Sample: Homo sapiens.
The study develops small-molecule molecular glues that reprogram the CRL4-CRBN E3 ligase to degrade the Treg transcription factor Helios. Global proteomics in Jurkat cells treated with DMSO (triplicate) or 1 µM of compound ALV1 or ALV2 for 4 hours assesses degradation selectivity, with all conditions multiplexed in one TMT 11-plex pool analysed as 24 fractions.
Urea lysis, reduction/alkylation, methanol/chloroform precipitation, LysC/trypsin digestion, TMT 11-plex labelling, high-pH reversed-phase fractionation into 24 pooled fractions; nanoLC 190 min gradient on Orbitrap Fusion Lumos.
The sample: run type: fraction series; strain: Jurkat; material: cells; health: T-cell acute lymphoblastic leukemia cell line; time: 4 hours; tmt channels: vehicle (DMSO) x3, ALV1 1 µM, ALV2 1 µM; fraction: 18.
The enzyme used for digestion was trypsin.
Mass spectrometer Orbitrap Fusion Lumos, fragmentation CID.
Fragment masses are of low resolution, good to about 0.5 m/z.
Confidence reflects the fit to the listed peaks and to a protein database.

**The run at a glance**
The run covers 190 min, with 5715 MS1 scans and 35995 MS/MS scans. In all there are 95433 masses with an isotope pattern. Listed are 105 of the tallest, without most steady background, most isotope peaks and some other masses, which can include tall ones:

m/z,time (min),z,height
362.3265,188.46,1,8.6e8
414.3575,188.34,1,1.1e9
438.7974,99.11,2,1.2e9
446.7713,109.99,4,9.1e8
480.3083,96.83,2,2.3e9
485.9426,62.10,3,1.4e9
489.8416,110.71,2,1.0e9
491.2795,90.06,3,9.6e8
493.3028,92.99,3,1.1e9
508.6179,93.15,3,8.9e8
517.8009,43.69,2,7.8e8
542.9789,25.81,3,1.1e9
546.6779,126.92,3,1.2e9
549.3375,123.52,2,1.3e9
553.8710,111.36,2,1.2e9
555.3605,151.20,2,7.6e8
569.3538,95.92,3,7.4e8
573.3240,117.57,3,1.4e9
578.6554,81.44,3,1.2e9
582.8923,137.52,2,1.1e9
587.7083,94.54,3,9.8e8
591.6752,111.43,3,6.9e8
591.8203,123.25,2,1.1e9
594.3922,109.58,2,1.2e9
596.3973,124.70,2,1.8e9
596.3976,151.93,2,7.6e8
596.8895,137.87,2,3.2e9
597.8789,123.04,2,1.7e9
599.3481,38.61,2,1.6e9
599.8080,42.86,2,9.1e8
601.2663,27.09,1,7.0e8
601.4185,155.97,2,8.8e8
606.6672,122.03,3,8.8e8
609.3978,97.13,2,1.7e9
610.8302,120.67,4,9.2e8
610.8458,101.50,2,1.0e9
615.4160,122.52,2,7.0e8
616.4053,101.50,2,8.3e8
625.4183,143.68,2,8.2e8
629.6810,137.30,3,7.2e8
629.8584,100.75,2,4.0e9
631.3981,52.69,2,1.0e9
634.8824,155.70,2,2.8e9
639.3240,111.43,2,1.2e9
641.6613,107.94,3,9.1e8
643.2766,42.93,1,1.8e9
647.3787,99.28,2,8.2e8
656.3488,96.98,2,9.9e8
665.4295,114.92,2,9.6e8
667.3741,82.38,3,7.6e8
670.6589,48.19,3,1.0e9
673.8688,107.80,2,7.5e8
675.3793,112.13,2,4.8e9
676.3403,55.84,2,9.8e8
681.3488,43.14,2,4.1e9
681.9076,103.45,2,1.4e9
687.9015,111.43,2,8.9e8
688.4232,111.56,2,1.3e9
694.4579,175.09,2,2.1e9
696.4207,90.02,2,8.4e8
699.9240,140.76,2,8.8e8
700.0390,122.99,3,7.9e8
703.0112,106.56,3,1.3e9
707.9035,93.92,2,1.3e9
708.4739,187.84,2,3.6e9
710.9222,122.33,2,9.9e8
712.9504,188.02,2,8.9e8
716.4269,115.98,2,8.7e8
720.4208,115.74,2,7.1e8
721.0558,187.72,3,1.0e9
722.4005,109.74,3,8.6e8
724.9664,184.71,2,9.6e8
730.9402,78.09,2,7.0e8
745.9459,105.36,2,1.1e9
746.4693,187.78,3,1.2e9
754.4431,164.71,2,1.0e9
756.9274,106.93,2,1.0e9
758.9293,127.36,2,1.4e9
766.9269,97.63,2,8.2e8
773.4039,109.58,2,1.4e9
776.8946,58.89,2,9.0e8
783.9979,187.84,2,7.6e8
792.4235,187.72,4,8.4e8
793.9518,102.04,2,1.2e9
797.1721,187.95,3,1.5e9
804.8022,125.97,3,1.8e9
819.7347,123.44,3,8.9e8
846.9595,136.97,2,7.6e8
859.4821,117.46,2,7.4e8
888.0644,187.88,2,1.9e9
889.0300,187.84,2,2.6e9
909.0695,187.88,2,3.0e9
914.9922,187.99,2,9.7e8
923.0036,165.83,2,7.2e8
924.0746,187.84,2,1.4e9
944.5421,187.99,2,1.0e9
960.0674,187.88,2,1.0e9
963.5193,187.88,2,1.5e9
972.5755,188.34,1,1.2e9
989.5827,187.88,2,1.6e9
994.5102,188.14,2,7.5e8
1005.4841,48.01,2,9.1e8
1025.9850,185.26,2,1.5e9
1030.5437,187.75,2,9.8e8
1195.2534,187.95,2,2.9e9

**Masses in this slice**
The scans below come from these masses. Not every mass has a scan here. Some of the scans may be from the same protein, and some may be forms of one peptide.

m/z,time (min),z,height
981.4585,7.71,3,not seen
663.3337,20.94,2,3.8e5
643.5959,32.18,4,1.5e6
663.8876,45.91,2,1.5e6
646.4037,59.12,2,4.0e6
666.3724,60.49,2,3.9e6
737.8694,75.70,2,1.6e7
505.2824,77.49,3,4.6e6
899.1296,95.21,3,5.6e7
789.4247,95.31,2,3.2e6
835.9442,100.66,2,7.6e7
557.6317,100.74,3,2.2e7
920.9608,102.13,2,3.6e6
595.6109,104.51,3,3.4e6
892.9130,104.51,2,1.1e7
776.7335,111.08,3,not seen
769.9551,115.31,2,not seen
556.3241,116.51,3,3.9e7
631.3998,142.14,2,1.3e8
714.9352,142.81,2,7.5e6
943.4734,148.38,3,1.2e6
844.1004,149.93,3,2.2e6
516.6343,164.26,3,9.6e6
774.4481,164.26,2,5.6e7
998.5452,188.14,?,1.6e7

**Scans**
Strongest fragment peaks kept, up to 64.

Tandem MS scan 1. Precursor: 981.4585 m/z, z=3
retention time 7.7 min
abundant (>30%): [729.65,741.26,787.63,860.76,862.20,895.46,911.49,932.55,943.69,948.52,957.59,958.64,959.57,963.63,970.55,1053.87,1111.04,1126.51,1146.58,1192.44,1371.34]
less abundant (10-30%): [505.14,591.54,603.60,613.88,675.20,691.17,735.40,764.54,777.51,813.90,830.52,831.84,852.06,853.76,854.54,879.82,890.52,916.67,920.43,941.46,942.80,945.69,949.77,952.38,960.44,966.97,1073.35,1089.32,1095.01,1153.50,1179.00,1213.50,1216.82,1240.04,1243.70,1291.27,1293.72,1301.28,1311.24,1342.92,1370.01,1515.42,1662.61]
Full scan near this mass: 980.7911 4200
Best hit: unassigned

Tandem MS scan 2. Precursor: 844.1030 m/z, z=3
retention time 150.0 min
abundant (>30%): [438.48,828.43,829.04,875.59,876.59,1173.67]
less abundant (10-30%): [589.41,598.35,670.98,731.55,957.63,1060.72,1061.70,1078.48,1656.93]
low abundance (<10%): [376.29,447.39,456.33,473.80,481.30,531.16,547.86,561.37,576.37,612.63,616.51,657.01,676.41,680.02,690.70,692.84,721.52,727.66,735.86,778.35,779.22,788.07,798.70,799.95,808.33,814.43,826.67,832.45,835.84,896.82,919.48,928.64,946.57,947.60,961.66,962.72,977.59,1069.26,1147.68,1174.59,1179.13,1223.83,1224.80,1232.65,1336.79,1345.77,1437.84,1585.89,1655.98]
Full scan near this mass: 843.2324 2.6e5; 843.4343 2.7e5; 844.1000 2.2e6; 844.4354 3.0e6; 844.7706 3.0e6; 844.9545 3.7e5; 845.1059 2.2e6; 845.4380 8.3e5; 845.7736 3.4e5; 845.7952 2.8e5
Best hit: (+229.16)-EVLNLYVYC(+57.02)SNAPGC(+57.02)NAK(+229.16)
Posterior probability: 0.99
Fragment ions:
mz,ion
376.29,y(1)
438.48,y(6)²⁺
447.39,y(2)
473.80,y(7)²⁺
531.16,y(8)²⁺ or b(7)²⁺
561.37,y(3)
721.52,y(4)
778.35,y(5)
798.70,b(5)
828.43,b(12)²⁺
875.59,y(6)
876.59,y(6) 13C
928.64,y(7)-H2O
946.57,y(7)
947.60,y(7) 13C
961.66,b(6)
962.72,b(6) 13C
1060.72,y(8) or b(7)
1069.26,b(17)-H2O²⁺
1078.48,b(17)²⁺
1147.68,y(9)
1223.83,b(8)
1655.98,b(12)

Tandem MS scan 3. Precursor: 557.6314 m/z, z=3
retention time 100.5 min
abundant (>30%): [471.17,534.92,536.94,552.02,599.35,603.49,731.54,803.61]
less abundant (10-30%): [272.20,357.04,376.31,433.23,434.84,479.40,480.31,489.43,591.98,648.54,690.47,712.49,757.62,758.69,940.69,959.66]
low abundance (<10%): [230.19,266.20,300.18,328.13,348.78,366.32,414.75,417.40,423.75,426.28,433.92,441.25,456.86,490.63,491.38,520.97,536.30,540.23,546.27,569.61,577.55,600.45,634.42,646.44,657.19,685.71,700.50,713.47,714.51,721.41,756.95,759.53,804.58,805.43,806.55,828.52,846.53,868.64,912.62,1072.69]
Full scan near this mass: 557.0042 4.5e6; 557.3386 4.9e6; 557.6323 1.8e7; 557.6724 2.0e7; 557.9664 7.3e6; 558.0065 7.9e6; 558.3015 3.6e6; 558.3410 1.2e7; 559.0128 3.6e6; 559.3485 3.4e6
Best hit: (+229.16)-AEDTISILPDDPR
Posterior probability: 0.99
Fragment ions:
mz,ion
272.20,y(2)
357.04,y(6)²⁺
456.86,y(8)²⁺
480.31,b(7)²⁺
536.94,b(8)²⁺
552.02,precursor-H2O³⁺
599.35,y(5)
600.45,y(5) 13C
646.44,b(4)
700.50,b(11)²⁺
712.49,y(6)
713.47,y(6) 13C
731.54,a(5)
828.52,b(6)-H2O
846.53,b(6)
912.62,y(8)
959.66,b(7)
1072.69,b(8)

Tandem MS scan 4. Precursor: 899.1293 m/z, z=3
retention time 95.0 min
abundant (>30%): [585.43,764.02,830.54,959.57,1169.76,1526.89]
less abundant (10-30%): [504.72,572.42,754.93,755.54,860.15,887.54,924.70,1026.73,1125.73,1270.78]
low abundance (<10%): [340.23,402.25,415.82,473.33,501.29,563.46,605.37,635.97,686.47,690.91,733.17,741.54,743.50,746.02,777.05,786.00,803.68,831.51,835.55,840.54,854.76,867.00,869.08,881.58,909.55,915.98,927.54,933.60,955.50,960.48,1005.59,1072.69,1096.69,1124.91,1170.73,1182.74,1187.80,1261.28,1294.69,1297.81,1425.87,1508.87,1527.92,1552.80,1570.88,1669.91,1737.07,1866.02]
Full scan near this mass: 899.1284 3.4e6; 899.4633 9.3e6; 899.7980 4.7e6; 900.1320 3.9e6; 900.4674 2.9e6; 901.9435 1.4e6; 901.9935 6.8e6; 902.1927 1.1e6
Best hit: (+229.16)-DGAVNGPSVVGDQTPIEPQTSIER
Posterior probability: 0.99
Fragment ions:
mz,ion
402.25,b(2)
415.82,y(7)²⁺
473.33,b(3)
572.42,b(4)
585.43,y(10)²⁺
605.37,y(5)
635.97,y(11)²⁺
686.47,b(5)
743.50,b(6)
754.93,b(14)-H2O²⁺
764.02,b(14)²⁺
777.05,y(14)-H2O²⁺
786.00,y(14)²⁺
803.68,b(15)-H2O²⁺
830.54,y(7)
831.51,y(7) 13C
835.55,y(15)²⁺
840.54,b(7)
860.15,b(16)-H2O²⁺
869.08,b(16)²⁺
909.55,b(8)-H2O
924.70,b(17)-H2O²⁺
927.54,b(8)
933.60,b(17)²⁺
959.57,y(8)
960.48,y(8) 13C
1005.59,y(19)²⁺
1026.73,b(9)
1072.69,y(9)
1096.69,b(20)²⁺
1125.73,b(10)
1169.76,y(10)
1170.73,y(10) 13C
1182.74,b(11)
1187.80,b(22)-H2O²⁺
1261.28,b(23)²⁺
1270.78,y(11)
1297.81,b(12)
1425.87,b(13)
1508.87,b(14)-H2O
1526.89,b(14)
1527.92,b(14) 13C
1570.88,y(14)
1669.91,y(15)
1737.07,b(16)
1866.02,b(17)

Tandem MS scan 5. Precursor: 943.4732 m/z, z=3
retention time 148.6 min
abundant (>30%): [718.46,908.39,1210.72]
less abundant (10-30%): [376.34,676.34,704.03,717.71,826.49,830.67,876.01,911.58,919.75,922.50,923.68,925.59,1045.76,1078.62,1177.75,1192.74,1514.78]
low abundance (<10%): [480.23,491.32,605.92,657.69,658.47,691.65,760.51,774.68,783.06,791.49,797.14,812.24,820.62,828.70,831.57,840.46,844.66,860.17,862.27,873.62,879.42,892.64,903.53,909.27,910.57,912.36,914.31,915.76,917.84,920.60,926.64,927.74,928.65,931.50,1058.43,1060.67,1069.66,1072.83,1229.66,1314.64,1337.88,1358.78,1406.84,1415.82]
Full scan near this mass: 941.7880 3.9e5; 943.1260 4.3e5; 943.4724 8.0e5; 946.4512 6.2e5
Best hit: (+229.16)-MENGVLGN(+0.98)ALEGVHVEEEEGEK(+229.16)
Posterior probability: 0.65
Other contenders: (+229.16)-MEN(+0.98)GVLGNALEGVHVEEEEGEK(+229.16) (prob. 0.25)
The site of the modification is ambiguous.
Fragment ions (top candidate):
mz,ion
376.34,y(1)
491.32,y(11)³⁺
691.65,y(4)
760.51,b(5)
791.49,y(12)-H2O²⁺
820.62,y(5)
826.49,b(14)²⁺
873.62,b(6)
876.01,b(15)²⁺
892.64,y(14)²⁺
1045.76,b(8)
1069.66,b(18)²⁺
1078.62,y(7)
1177.75,y(8)
1229.66,b(10)
1314.64,y(9)
1358.78,b(11)
1415.82,b(12)
1514.78,b(13)

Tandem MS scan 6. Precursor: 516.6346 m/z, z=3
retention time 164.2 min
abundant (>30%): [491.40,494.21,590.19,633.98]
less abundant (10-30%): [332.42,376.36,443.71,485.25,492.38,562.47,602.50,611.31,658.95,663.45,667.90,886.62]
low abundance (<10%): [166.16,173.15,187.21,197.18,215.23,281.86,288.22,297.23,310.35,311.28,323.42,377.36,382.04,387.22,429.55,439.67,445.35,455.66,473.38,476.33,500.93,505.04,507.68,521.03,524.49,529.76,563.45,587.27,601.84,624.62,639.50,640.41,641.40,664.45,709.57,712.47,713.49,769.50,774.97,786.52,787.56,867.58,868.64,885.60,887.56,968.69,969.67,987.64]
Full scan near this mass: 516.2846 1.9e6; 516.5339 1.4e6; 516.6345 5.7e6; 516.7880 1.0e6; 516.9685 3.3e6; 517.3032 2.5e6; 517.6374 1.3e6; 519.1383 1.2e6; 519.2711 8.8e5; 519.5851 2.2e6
Best hit: ITLPVDFVTADK(+229.16)
Posterior probability: 0.99
Fragment ions:
mz,ion
187.21,a(2)
215.23,b(2)
281.86,y(3)²⁺
310.35,b(3)-H2O
332.42,y(4)²⁺
376.36,y(1)
377.36,y(1) 13C
443.71,b(8)²⁺
473.38,y(2)-H2O
491.40,y(2)
492.38,y(2) 13C
494.21,b(9)²⁺
524.49,b(5)
529.76,b(10)²⁺
562.47,y(3) or y(8)²⁺
611.31,y(9)²⁺
639.50,b(6)
663.45,y(4)
786.52,b(7)
867.58,b(8)-H2O
885.60,b(8)
968.69,b(9)-H2O

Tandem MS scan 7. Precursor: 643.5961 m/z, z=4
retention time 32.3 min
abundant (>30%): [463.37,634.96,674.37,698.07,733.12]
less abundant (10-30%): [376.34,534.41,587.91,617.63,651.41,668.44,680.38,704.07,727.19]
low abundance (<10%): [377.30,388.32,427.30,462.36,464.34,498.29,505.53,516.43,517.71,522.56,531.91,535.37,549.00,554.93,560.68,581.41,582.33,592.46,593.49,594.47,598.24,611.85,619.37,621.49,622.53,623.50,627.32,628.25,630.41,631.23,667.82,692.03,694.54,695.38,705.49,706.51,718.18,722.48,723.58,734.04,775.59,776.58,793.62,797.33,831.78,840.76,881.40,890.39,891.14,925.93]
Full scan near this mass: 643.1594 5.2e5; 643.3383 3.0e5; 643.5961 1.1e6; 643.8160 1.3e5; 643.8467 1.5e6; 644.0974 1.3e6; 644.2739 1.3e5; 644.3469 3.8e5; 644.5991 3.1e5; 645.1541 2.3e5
Best hit: (+229.16)-SHLVHGSSPGVM(+15.99)GTSVATSASK(+229.16)
Posterior probability: 0.98
Fragment ions:
mz,ion
376.34,y(1)
377.30,y(1) 13C
463.37,y(2)
464.34,y(2) 13C
516.43,y(3)-H2O
534.41,y(3)
535.37,y(3) 13C
587.91,b(16)-H2O³⁺
617.63,b(17)³⁺
621.49,y(4)
651.41,b(18)³⁺
680.38,b(19)³⁺
704.07,b(20)³⁺
722.48,y(5)
733.12,b(21)³⁺
793.62,y(6)

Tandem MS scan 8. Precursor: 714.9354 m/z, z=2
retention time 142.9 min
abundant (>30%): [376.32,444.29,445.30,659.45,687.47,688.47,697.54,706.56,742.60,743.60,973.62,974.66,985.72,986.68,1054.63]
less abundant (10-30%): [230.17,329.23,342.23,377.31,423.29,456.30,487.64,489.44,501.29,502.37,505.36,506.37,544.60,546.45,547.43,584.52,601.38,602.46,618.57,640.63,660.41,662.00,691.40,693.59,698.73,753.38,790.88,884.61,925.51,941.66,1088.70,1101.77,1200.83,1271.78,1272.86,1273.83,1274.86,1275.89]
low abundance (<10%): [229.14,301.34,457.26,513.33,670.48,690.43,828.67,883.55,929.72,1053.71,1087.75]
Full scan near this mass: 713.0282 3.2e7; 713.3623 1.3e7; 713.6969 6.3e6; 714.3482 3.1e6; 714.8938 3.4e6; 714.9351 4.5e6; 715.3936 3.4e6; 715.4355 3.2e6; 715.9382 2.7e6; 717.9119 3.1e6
Best hit: (+229.16)-VDGWPVGLK(+229.16)
Posterior probability: 0.99
Fragment ions:
mz,ion
301.34,a(1)
329.23,b(1)
376.32,y(1)
377.31,y(1) 13C
444.29,b(2)
445.30,b(2) 13C
489.44,y(2)
501.29,b(3)
546.45,y(3)
687.47,b(4)
742.60,y(5)
883.55,b(6)
985.72,y(7)
1053.71,b(8)

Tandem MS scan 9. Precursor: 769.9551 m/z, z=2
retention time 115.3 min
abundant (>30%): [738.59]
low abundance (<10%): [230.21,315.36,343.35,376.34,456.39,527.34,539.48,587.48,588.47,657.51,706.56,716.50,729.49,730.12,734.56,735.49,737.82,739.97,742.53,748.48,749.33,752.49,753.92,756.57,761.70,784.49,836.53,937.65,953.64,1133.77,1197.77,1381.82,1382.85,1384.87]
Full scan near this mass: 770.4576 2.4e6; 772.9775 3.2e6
Best hit: (+229.16)-ILM(+15.99)TTFPNK(+229.16)
Posterior probability: 0.75
Other contenders: other (prob. 0.25)
Fragment ions:
mz,ion
587.48,y(3)

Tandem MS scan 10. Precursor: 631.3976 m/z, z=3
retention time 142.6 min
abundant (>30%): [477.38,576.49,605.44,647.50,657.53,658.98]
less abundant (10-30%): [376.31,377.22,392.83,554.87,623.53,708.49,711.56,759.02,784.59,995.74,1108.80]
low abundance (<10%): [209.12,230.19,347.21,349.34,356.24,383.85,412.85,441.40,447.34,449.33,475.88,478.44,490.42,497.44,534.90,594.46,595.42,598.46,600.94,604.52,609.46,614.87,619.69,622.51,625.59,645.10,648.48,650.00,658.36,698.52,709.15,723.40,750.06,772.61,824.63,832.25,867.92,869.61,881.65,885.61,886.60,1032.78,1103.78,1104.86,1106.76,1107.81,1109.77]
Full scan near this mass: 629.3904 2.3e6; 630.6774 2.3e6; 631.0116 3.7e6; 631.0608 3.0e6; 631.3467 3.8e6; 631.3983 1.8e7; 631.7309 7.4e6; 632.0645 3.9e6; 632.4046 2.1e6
Best hit: (+229.16)-PAVTLLGNIHAVTK(+229.16)
Posterior probability: 0.99
Fragment ions:
mz,ion
376.31,y(1)
392.83,y(5)²⁺
441.40,b(7)²⁺
449.33,y(6)²⁺
477.38,y(2)
478.44,y(2) 13C
497.44,b(3)
534.90,y(8)²⁺
554.87,b(9)²⁺
576.49,y(3)
598.46,b(4)
623.53,b(10)²⁺
647.50,y(4)
648.48,y(4) 13C
650.00,b(11)-H2O²⁺
658.98,b(11)²⁺
698.52,y(11)²⁺
708.49,b(12)²⁺
711.56,b(5)
759.02,b(13)²⁺
784.59,y(5)
824.63,b(6)
881.65,b(7)
995.74,b(8)
1108.80,b(9)
1109.77,b(9) 13C

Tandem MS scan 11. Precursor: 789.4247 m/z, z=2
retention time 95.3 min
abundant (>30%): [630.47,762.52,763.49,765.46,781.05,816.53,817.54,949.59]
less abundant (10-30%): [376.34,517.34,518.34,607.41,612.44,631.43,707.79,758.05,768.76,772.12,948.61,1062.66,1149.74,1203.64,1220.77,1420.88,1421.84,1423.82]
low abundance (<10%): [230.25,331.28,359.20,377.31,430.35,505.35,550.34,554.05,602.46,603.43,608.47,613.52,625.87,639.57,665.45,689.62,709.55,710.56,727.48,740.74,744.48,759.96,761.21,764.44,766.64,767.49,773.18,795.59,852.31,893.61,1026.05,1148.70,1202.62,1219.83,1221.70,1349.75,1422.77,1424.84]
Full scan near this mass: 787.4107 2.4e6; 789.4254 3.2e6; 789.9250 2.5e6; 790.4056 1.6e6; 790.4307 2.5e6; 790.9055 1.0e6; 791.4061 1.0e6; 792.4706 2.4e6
Best hit: (+229.16)-EASLWPC(+57.02)EK(+229.16)
Posterior probability: 0.99
Fragment ions:
mz,ion
331.28,a(1)
359.20,b(1)
376.34,y(1)
377.31,y(1) 13C
430.35,b(2)
505.35,y(2)
517.34,b(3)
518.34,b(3) 13C
602.46,a(4)
612.44,b(4)-H2O
630.47,b(4)
665.45,y(3)
744.48,y(4)-H2O
762.52,y(4)
816.53,b(5)
948.61,y(5)
1148.70,y(7)
1202.62,b(8)
1219.83,y(8)

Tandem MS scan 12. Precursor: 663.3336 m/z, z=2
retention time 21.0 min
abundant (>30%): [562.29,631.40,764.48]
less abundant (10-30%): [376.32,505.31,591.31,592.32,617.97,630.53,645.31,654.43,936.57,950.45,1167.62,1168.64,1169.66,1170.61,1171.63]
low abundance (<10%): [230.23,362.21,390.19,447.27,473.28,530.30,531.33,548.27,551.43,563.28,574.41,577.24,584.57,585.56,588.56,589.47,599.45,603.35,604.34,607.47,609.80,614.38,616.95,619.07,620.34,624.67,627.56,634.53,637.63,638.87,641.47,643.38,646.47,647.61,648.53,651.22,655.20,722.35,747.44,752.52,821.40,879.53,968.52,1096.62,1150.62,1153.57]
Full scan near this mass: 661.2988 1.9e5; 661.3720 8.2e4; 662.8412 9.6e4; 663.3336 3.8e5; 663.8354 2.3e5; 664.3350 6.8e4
Best hit: (+229.16)-C(+57.02)GDC(+57.02)VEK(+229.16)
Posterior probability: 0.99
Fragment ions:
mz,ion
362.21,a(1)
376.32,y(1)
390.19,b(1)
447.27,b(2)
505.31,y(2)
562.29,b(3)
563.28,b(3) 13C
654.43,precursor-H2O²⁺
722.35,b(4)
747.44,y(4)-NH3
764.48,y(4)
821.40,b(5)
879.53,y(5)
936.57,y(6)
950.45,b(6)

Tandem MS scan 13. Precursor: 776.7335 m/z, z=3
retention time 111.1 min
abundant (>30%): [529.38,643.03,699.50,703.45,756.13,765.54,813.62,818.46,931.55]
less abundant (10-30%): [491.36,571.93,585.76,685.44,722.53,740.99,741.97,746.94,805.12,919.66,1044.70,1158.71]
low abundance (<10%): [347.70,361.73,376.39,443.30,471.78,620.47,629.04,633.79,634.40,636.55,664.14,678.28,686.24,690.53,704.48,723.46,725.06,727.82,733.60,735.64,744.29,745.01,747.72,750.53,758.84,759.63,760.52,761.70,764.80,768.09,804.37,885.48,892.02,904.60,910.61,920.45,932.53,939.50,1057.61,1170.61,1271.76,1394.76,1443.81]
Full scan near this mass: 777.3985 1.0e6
Best hit: (+229.16)-ANLGHYGDINLLDPDTSQR
Posterior probability: 0.99
Fragment ions:
mz,ion
361.73,b(5)²⁺
443.30,b(6)²⁺
491.36,y(4)
529.38,b(8)²⁺
585.76,b(9)²⁺
636.55,y(11)²⁺
643.03,b(10)²⁺
690.53,b(11)-H2O²⁺
699.50,b(11)²⁺
703.45,y(6)
722.53,b(5)
723.46,b(5) 13C
746.94,b(12)-H2O²⁺
756.13,b(12)²⁺
804.37,y(14)²⁺ or b(13)-H2O²⁺
813.62,b(13)²⁺
818.46,y(7)
885.48,b(6)
892.02,y(16)-H2O²⁺
910.61,b(15)-H2O²⁺
919.66,b(15)²⁺
931.55,y(8)
932.53,y(8) 13C
1044.70,y(9)
1057.61,b(8)
1158.71,y(10)
1170.61,b(9)
1271.76,y(11)
1443.81,y(13)

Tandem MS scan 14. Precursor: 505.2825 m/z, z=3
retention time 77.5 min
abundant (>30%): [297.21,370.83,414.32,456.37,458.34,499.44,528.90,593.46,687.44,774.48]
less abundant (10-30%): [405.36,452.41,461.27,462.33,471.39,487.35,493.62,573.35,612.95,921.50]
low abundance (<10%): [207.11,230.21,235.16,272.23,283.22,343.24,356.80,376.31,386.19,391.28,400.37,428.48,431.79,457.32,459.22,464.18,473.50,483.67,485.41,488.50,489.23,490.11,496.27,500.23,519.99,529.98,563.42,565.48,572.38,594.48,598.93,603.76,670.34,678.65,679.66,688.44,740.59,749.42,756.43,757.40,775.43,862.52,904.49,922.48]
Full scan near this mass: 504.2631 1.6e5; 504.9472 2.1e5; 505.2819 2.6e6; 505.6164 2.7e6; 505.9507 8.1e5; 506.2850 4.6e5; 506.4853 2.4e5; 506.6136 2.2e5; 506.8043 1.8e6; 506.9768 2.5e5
Best hit: (+229.16)-LLHFSNDSVPR
Posterior probability: 0.99
Fragment ions:
mz,ion
272.23,y(2)
297.21,b(3)²⁺
343.24,b(1)
370.83,b(4)²⁺
405.36,b(5)-H2O²⁺
414.32,b(5)²⁺
428.48,a(2)
452.41,y(8)-H2O²⁺
456.37,b(2)
457.32,b(2) 13C
458.34,y(4)
459.22,y(4) 13C
461.27,y(8)²⁺
471.39,b(6)²⁺
499.44,precursor-H2O³⁺
528.90,b(7)²⁺
565.48,a(3)
572.38,b(8)²⁺
573.35,y(5)
593.46,b(3)
594.48,b(3) 13C
612.95,b(9)-H2O²⁺
687.44,y(6)
688.44,y(6) 13C
740.59,b(4)
756.43,y(7)-H2O
774.48,y(7)
775.43,y(7) 13C
921.50,y(8)
922.48,y(8) 13C

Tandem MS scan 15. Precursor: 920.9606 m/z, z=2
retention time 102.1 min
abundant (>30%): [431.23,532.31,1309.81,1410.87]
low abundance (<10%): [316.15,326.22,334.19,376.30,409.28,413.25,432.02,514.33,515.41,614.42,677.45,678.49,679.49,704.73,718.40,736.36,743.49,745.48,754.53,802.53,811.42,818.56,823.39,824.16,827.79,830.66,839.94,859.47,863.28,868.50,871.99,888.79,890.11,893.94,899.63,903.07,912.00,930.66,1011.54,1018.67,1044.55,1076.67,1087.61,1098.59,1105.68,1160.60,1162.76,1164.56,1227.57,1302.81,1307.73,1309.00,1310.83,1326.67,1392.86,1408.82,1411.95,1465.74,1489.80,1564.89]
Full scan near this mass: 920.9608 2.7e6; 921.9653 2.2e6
Best hit: (+229.16)-ATLVESSTSGFTPGGGGS
Posterior probability: 0.99
Fragment ions:
mz,ion
334.19,y(5)
413.25,y(6)-H2O
431.23,y(6)
514.33,y(7)-H2O
532.31,y(7)
614.42,b(4)
736.36,y(9)
743.49,b(5)
823.39,y(10)
830.66,b(6)
912.00,precursor-H2O²⁺
1011.54,y(12)
1018.67,b(8)
1098.59,y(13)
1105.68,b(9)
1162.76,b(10)
1227.57,y(14)
1309.81,b(11)
1310.83,b(11) 13C
1392.86,b(12)-H2O
1410.87,b(12)
1411.95,b(12) 13C
1564.89,b(14)

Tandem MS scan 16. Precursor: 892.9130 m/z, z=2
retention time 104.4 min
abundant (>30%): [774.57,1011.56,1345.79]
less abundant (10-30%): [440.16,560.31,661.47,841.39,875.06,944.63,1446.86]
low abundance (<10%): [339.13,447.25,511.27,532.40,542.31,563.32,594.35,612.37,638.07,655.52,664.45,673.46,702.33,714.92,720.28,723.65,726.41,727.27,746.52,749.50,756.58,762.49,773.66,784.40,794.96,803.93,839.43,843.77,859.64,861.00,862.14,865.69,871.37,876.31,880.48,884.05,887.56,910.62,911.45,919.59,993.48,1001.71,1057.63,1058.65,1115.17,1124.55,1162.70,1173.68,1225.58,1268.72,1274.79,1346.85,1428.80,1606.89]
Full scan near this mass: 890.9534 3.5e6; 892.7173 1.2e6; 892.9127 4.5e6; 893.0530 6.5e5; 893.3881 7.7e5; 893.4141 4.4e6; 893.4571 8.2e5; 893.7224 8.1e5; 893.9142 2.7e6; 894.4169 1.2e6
Best hit: (+229.16)-GC(+57.02)ITIIGGGDTATC(+57.02)C(+57.02)
Posterior probability: 0.99
Fragment ions:
mz,ion
339.13,y(2)
440.16,y(3)
447.25,b(2)
511.27,y(4)
532.40,a(3)
542.31,b(3)-H2O
560.31,b(3)
594.35,y(5)-H2O
612.37,y(5)
661.47,b(4)
746.52,a(5)
756.58,b(5)-H2O
774.57,b(5)
784.40,y(7)
841.39,y(8)
859.64,a(6)
880.48,y(9)-H2O
884.05,precursor-H2O²⁺
887.56,b(6)
944.63,b(7)
993.48,y(10)-H2O
1001.71,b(8)
1011.56,y(10)
1058.65,b(9)
1124.55,y(11)
1173.68,b(10)
1225.58,y(12)
1274.79,b(11)
1345.79,b(12)
1346.85,b(12) 13C
1428.80,b(13)-H2O
1446.86,b(13)
1606.89,b(14)

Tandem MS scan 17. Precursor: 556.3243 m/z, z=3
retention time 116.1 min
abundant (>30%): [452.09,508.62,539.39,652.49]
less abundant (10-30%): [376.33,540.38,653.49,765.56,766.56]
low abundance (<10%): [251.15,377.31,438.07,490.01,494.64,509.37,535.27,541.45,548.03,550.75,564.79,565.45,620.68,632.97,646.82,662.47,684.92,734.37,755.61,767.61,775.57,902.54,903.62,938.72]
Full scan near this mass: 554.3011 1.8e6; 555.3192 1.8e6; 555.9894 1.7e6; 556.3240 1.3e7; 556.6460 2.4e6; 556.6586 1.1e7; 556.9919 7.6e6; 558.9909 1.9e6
Best hit: (+229.16)-DSGYLHLLYK(+229.16)
Posterior probability: 0.99
Fragment ions:
mz,ion
376.33,y(1)
377.31,y(1) 13C
452.09,y(5)²⁺ or b(6)²⁺
508.62,y(6)²⁺ or b(7)²⁺
539.39,y(2)
564.79,b(8)²⁺
646.82,b(9)²⁺
652.49,y(3)
765.56,y(4)

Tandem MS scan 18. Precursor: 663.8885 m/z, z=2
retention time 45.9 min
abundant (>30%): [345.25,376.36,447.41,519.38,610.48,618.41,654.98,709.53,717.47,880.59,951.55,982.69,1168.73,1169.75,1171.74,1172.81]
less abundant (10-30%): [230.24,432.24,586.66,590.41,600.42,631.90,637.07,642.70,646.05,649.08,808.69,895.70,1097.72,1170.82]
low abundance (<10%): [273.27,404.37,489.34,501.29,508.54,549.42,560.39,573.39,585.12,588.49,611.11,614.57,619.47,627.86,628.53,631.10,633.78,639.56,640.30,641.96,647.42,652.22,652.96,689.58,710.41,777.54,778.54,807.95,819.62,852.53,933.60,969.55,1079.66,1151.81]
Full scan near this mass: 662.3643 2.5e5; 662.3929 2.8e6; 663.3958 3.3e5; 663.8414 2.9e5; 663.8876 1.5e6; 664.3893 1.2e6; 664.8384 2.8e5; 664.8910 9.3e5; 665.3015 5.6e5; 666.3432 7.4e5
Best hit: (+229.16)-DSSVVYAK(+229.16)
Posterior probability: 0.99
Fragment ions:
mz,ion
345.25,b(1)
376.36,y(1)
404.37,a(2)
432.24,b(2)
447.41,y(2)
501.29,b(3)-H2O
519.38,b(3)
590.41,a(4)
600.42,b(4)-H2O
610.48,y(3)
618.41,b(4)
619.47,b(4) 13C
654.98,precursor-H2O²⁺
709.53,y(4)
710.41,y(4) 13C
717.47,b(5)
808.69,y(5)
852.53,a(6)
880.59,b(6)
895.70,y(6)
933.60,b(7)-H2O
951.55,b(7)
982.69,y(7)

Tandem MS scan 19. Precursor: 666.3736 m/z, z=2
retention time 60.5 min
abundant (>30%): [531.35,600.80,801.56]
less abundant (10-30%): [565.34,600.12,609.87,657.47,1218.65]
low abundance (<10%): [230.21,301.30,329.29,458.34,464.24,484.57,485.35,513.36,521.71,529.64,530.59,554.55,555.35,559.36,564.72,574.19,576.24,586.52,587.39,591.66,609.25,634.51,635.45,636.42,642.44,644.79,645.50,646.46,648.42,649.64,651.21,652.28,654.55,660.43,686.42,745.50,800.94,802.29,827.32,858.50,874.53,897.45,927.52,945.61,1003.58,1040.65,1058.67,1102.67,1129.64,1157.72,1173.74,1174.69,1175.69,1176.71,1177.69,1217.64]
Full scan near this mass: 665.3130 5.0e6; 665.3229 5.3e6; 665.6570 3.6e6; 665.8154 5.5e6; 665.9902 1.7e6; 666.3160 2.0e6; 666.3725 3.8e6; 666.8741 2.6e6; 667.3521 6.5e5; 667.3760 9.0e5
Best hit: (+229.16)-VEEVDGSLVR
Posterior probability: 0.99
Fragment ions:
mz,ion
301.30,a(1)
329.29,b(1)
458.34,b(2)
513.36,y(5)-H2O
531.35,y(5)
559.36,a(3)
587.39,b(3)
646.46,y(6)
657.47,precursor-H2O²⁺
686.42,b(4)
745.50,y(7)
801.56,b(5)
858.50,b(6)
874.53,y(8)
927.52,b(7)-H2O
945.61,b(7)
1003.58,y(9)
1040.65,b(8)-H2O
1058.67,b(8)
1157.72,b(9)

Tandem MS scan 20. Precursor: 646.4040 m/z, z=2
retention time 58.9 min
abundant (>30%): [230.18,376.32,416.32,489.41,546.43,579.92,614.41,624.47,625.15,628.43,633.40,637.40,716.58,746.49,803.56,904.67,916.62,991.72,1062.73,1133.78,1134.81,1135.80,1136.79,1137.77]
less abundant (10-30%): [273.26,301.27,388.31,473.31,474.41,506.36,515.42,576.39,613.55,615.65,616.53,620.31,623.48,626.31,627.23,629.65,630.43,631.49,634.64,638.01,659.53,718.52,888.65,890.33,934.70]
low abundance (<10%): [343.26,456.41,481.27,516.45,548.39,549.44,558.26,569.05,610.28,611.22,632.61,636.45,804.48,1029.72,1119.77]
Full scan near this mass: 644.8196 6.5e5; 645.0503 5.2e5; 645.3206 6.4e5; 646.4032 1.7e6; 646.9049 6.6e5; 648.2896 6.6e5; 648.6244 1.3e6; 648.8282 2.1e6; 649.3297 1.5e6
Best hit: (+229.16)-ASTSGLGIK(+229.16)
Posterior probability: 0.99
Fragment ions:
mz,ion
273.26,a(1)
301.27,b(1)
376.32,y(1)
388.31,b(2)
489.41,y(2)
546.43,y(3)
548.39,a(4)
558.26,b(4)-H2O
576.39,b(4)
633.40,b(5)
637.40,precursor-H2O²⁺
659.53,y(4)
716.58,y(5)
718.52,a(6)
746.49,b(6)
803.56,y(6)
804.48,y(6) 13C
904.67,y(7)
916.62,b(8)
991.72,y(8)

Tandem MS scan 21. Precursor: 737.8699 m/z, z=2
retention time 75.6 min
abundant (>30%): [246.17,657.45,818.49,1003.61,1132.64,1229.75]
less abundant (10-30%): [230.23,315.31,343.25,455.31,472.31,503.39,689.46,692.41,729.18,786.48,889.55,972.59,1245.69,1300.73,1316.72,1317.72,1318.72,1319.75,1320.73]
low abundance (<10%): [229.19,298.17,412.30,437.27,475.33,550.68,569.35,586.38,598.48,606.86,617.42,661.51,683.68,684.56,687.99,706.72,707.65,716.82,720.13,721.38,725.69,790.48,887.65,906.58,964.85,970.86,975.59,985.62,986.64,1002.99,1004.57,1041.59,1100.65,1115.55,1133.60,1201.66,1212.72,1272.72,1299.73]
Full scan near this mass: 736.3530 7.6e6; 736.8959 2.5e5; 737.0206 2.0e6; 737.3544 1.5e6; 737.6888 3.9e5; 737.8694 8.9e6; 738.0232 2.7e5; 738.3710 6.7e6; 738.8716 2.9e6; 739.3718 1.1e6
Best hit: (+229.16)-LC(+57.02)WEANPEAR
Posterior probability: 0.99
Fragment ions:
mz,ion
229.19,y(2)-NH3
246.17,y(2)
315.31,a(1)
343.25,b(1)
455.31,y(4)-NH3
472.31,y(4)
475.33,a(2)
503.39,b(2)
569.35,y(5)-NH3
586.38,y(5)
657.45,y(6)
661.51,a(3)
689.46,b(3)
729.18,precursor-H2O²⁺
786.48,y(7)
790.48,a(4)
818.49,b(4)
889.55,b(5)
972.59,y(8)
975.59,a(6)
985.62,b(6)-H2O
986.64,b(6)-NH3
1003.61,b(6)
1004.57,b(6) 13C
1100.65,b(7)
1115.55,y(9)-NH3
1132.64,y(9)
1133.60,y(9) 13C
1201.66,a(8)
1212.72,b(8)-NH3
1229.75,b(8)
1272.72,a(9)
1300.73,b(9)

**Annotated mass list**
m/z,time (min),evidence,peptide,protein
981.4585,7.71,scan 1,unassigned,-
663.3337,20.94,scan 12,(+229.16)-C(+57.02)GDC(+57.02)VEK(+229.16),CHURC1
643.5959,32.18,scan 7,(+229.16)-SHLVHGSSPGVM(+15.99)GTSVATSASK(+229.16),NUP214
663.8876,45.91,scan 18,(+229.16)-DSSVVYAK(+229.16),ZBTB21
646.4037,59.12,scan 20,(+229.16)-ASTSGLGIK(+229.16),SETDB1
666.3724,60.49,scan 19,(+229.16)-VEEVDGSLVR,SETDB1
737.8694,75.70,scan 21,(+229.16)-LC(+57.02)WEANPEAR,RIPK1
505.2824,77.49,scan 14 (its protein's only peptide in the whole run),(+229.16)-LLHFSNDSVPR,PIK3R4 (rests on one peptide)
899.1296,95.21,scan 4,(+229.16)-DGAVNGPSVVGDQTPIEPQTSIER,NASP
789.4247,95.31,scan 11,(+229.16)-EASLWPC(+57.02)EK(+229.16),ZBTB21
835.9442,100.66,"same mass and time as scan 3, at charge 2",(+229.16)-AEDTISILPDDPR,CHURC1
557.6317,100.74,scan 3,(+229.16)-AEDTISILPDDPR,CHURC1
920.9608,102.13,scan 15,(+229.16)-ATLVESSTSGFTPGGGGS,NASP
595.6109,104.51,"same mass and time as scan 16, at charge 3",(+229.16)-GC(+57.02)ITIIGGGDTATC(+57.02)C(+57.02),PGK1
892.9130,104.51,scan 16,(+229.16)-GC(+57.02)ITIIGGGDTATC(+57.02)C(+57.02),PGK1
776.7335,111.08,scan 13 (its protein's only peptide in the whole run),(+229.16)-ANLGHYGDINLLDPDTSQR,ZNF507 (rests on one peptide)
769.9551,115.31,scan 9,(+229.16)-ILM(+15.99)TTFPNK(+229.16) (uncertain),"NSFL1C, if the peptide is right"
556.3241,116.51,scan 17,(+229.16)-DSGYLHLLYK(+229.16),NUP214
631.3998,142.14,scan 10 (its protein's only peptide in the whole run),(+229.16)-PAVTLLGNIHAVTK(+229.16),HACL1 (rests on one peptide)
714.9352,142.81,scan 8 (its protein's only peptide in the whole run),(+229.16)-VDGWPVGLK(+229.16),USP28 (rests on one peptide)
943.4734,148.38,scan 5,(+229.16)-MENGVLGN(+0.98)ALEGVHVEEEEGEK(+229.16) (site uncertain),NASP
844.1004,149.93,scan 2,(+229.16)-EVLNLYVYC(+57.02)SNAPGC(+57.02)NAK(+229.16),TRAF5
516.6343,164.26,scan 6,ITLPVDFVTADK(+229.16),PGK1
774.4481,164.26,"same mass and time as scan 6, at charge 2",ITLPVDFVTADK(+229.16),PGK1
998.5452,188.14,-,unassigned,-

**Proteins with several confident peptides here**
- Scans 3 and 12: 2 peptides of Protein Churchill (CHURC1, Q8WUH1). These scans cover residues 2-8 and 94-106 of its 112 residues.
- Scans 4, 5 and 15: 3 peptides of Nuclear autoantigenic sperm protein (NASP, P49321). These scans cover residues 101-122, 377-400 and 672-689 of its 788 residues.
- Scans 6 and 16: 2 peptides of Phosphoglycerate kinase 1 (PGK1, P00558). These scans cover residues 280-291 and 366-380 of its 417 residues.
- Scans 7 and 17: 2 peptides of Nuclear pore complex protein Nup214 (NUP214, P35658). These scans cover residues 791-800 and 1038-1059 of its 2090 residues.
- Scans 11 and 18: 2 peptides of Zinc finger and BTB domain-containing protein 21 (ZBTB21, Q9ULJ3). These scans cover residues 211-218 and 905-913 of its 1066 residues.
- Scans 19 and 20: 2 peptides of Histone-lysine N-methyltransferase SETDB1 (SETDB1, Q15047). These scans cover residues 367-376 and 1024-1032 of its 1291 residues.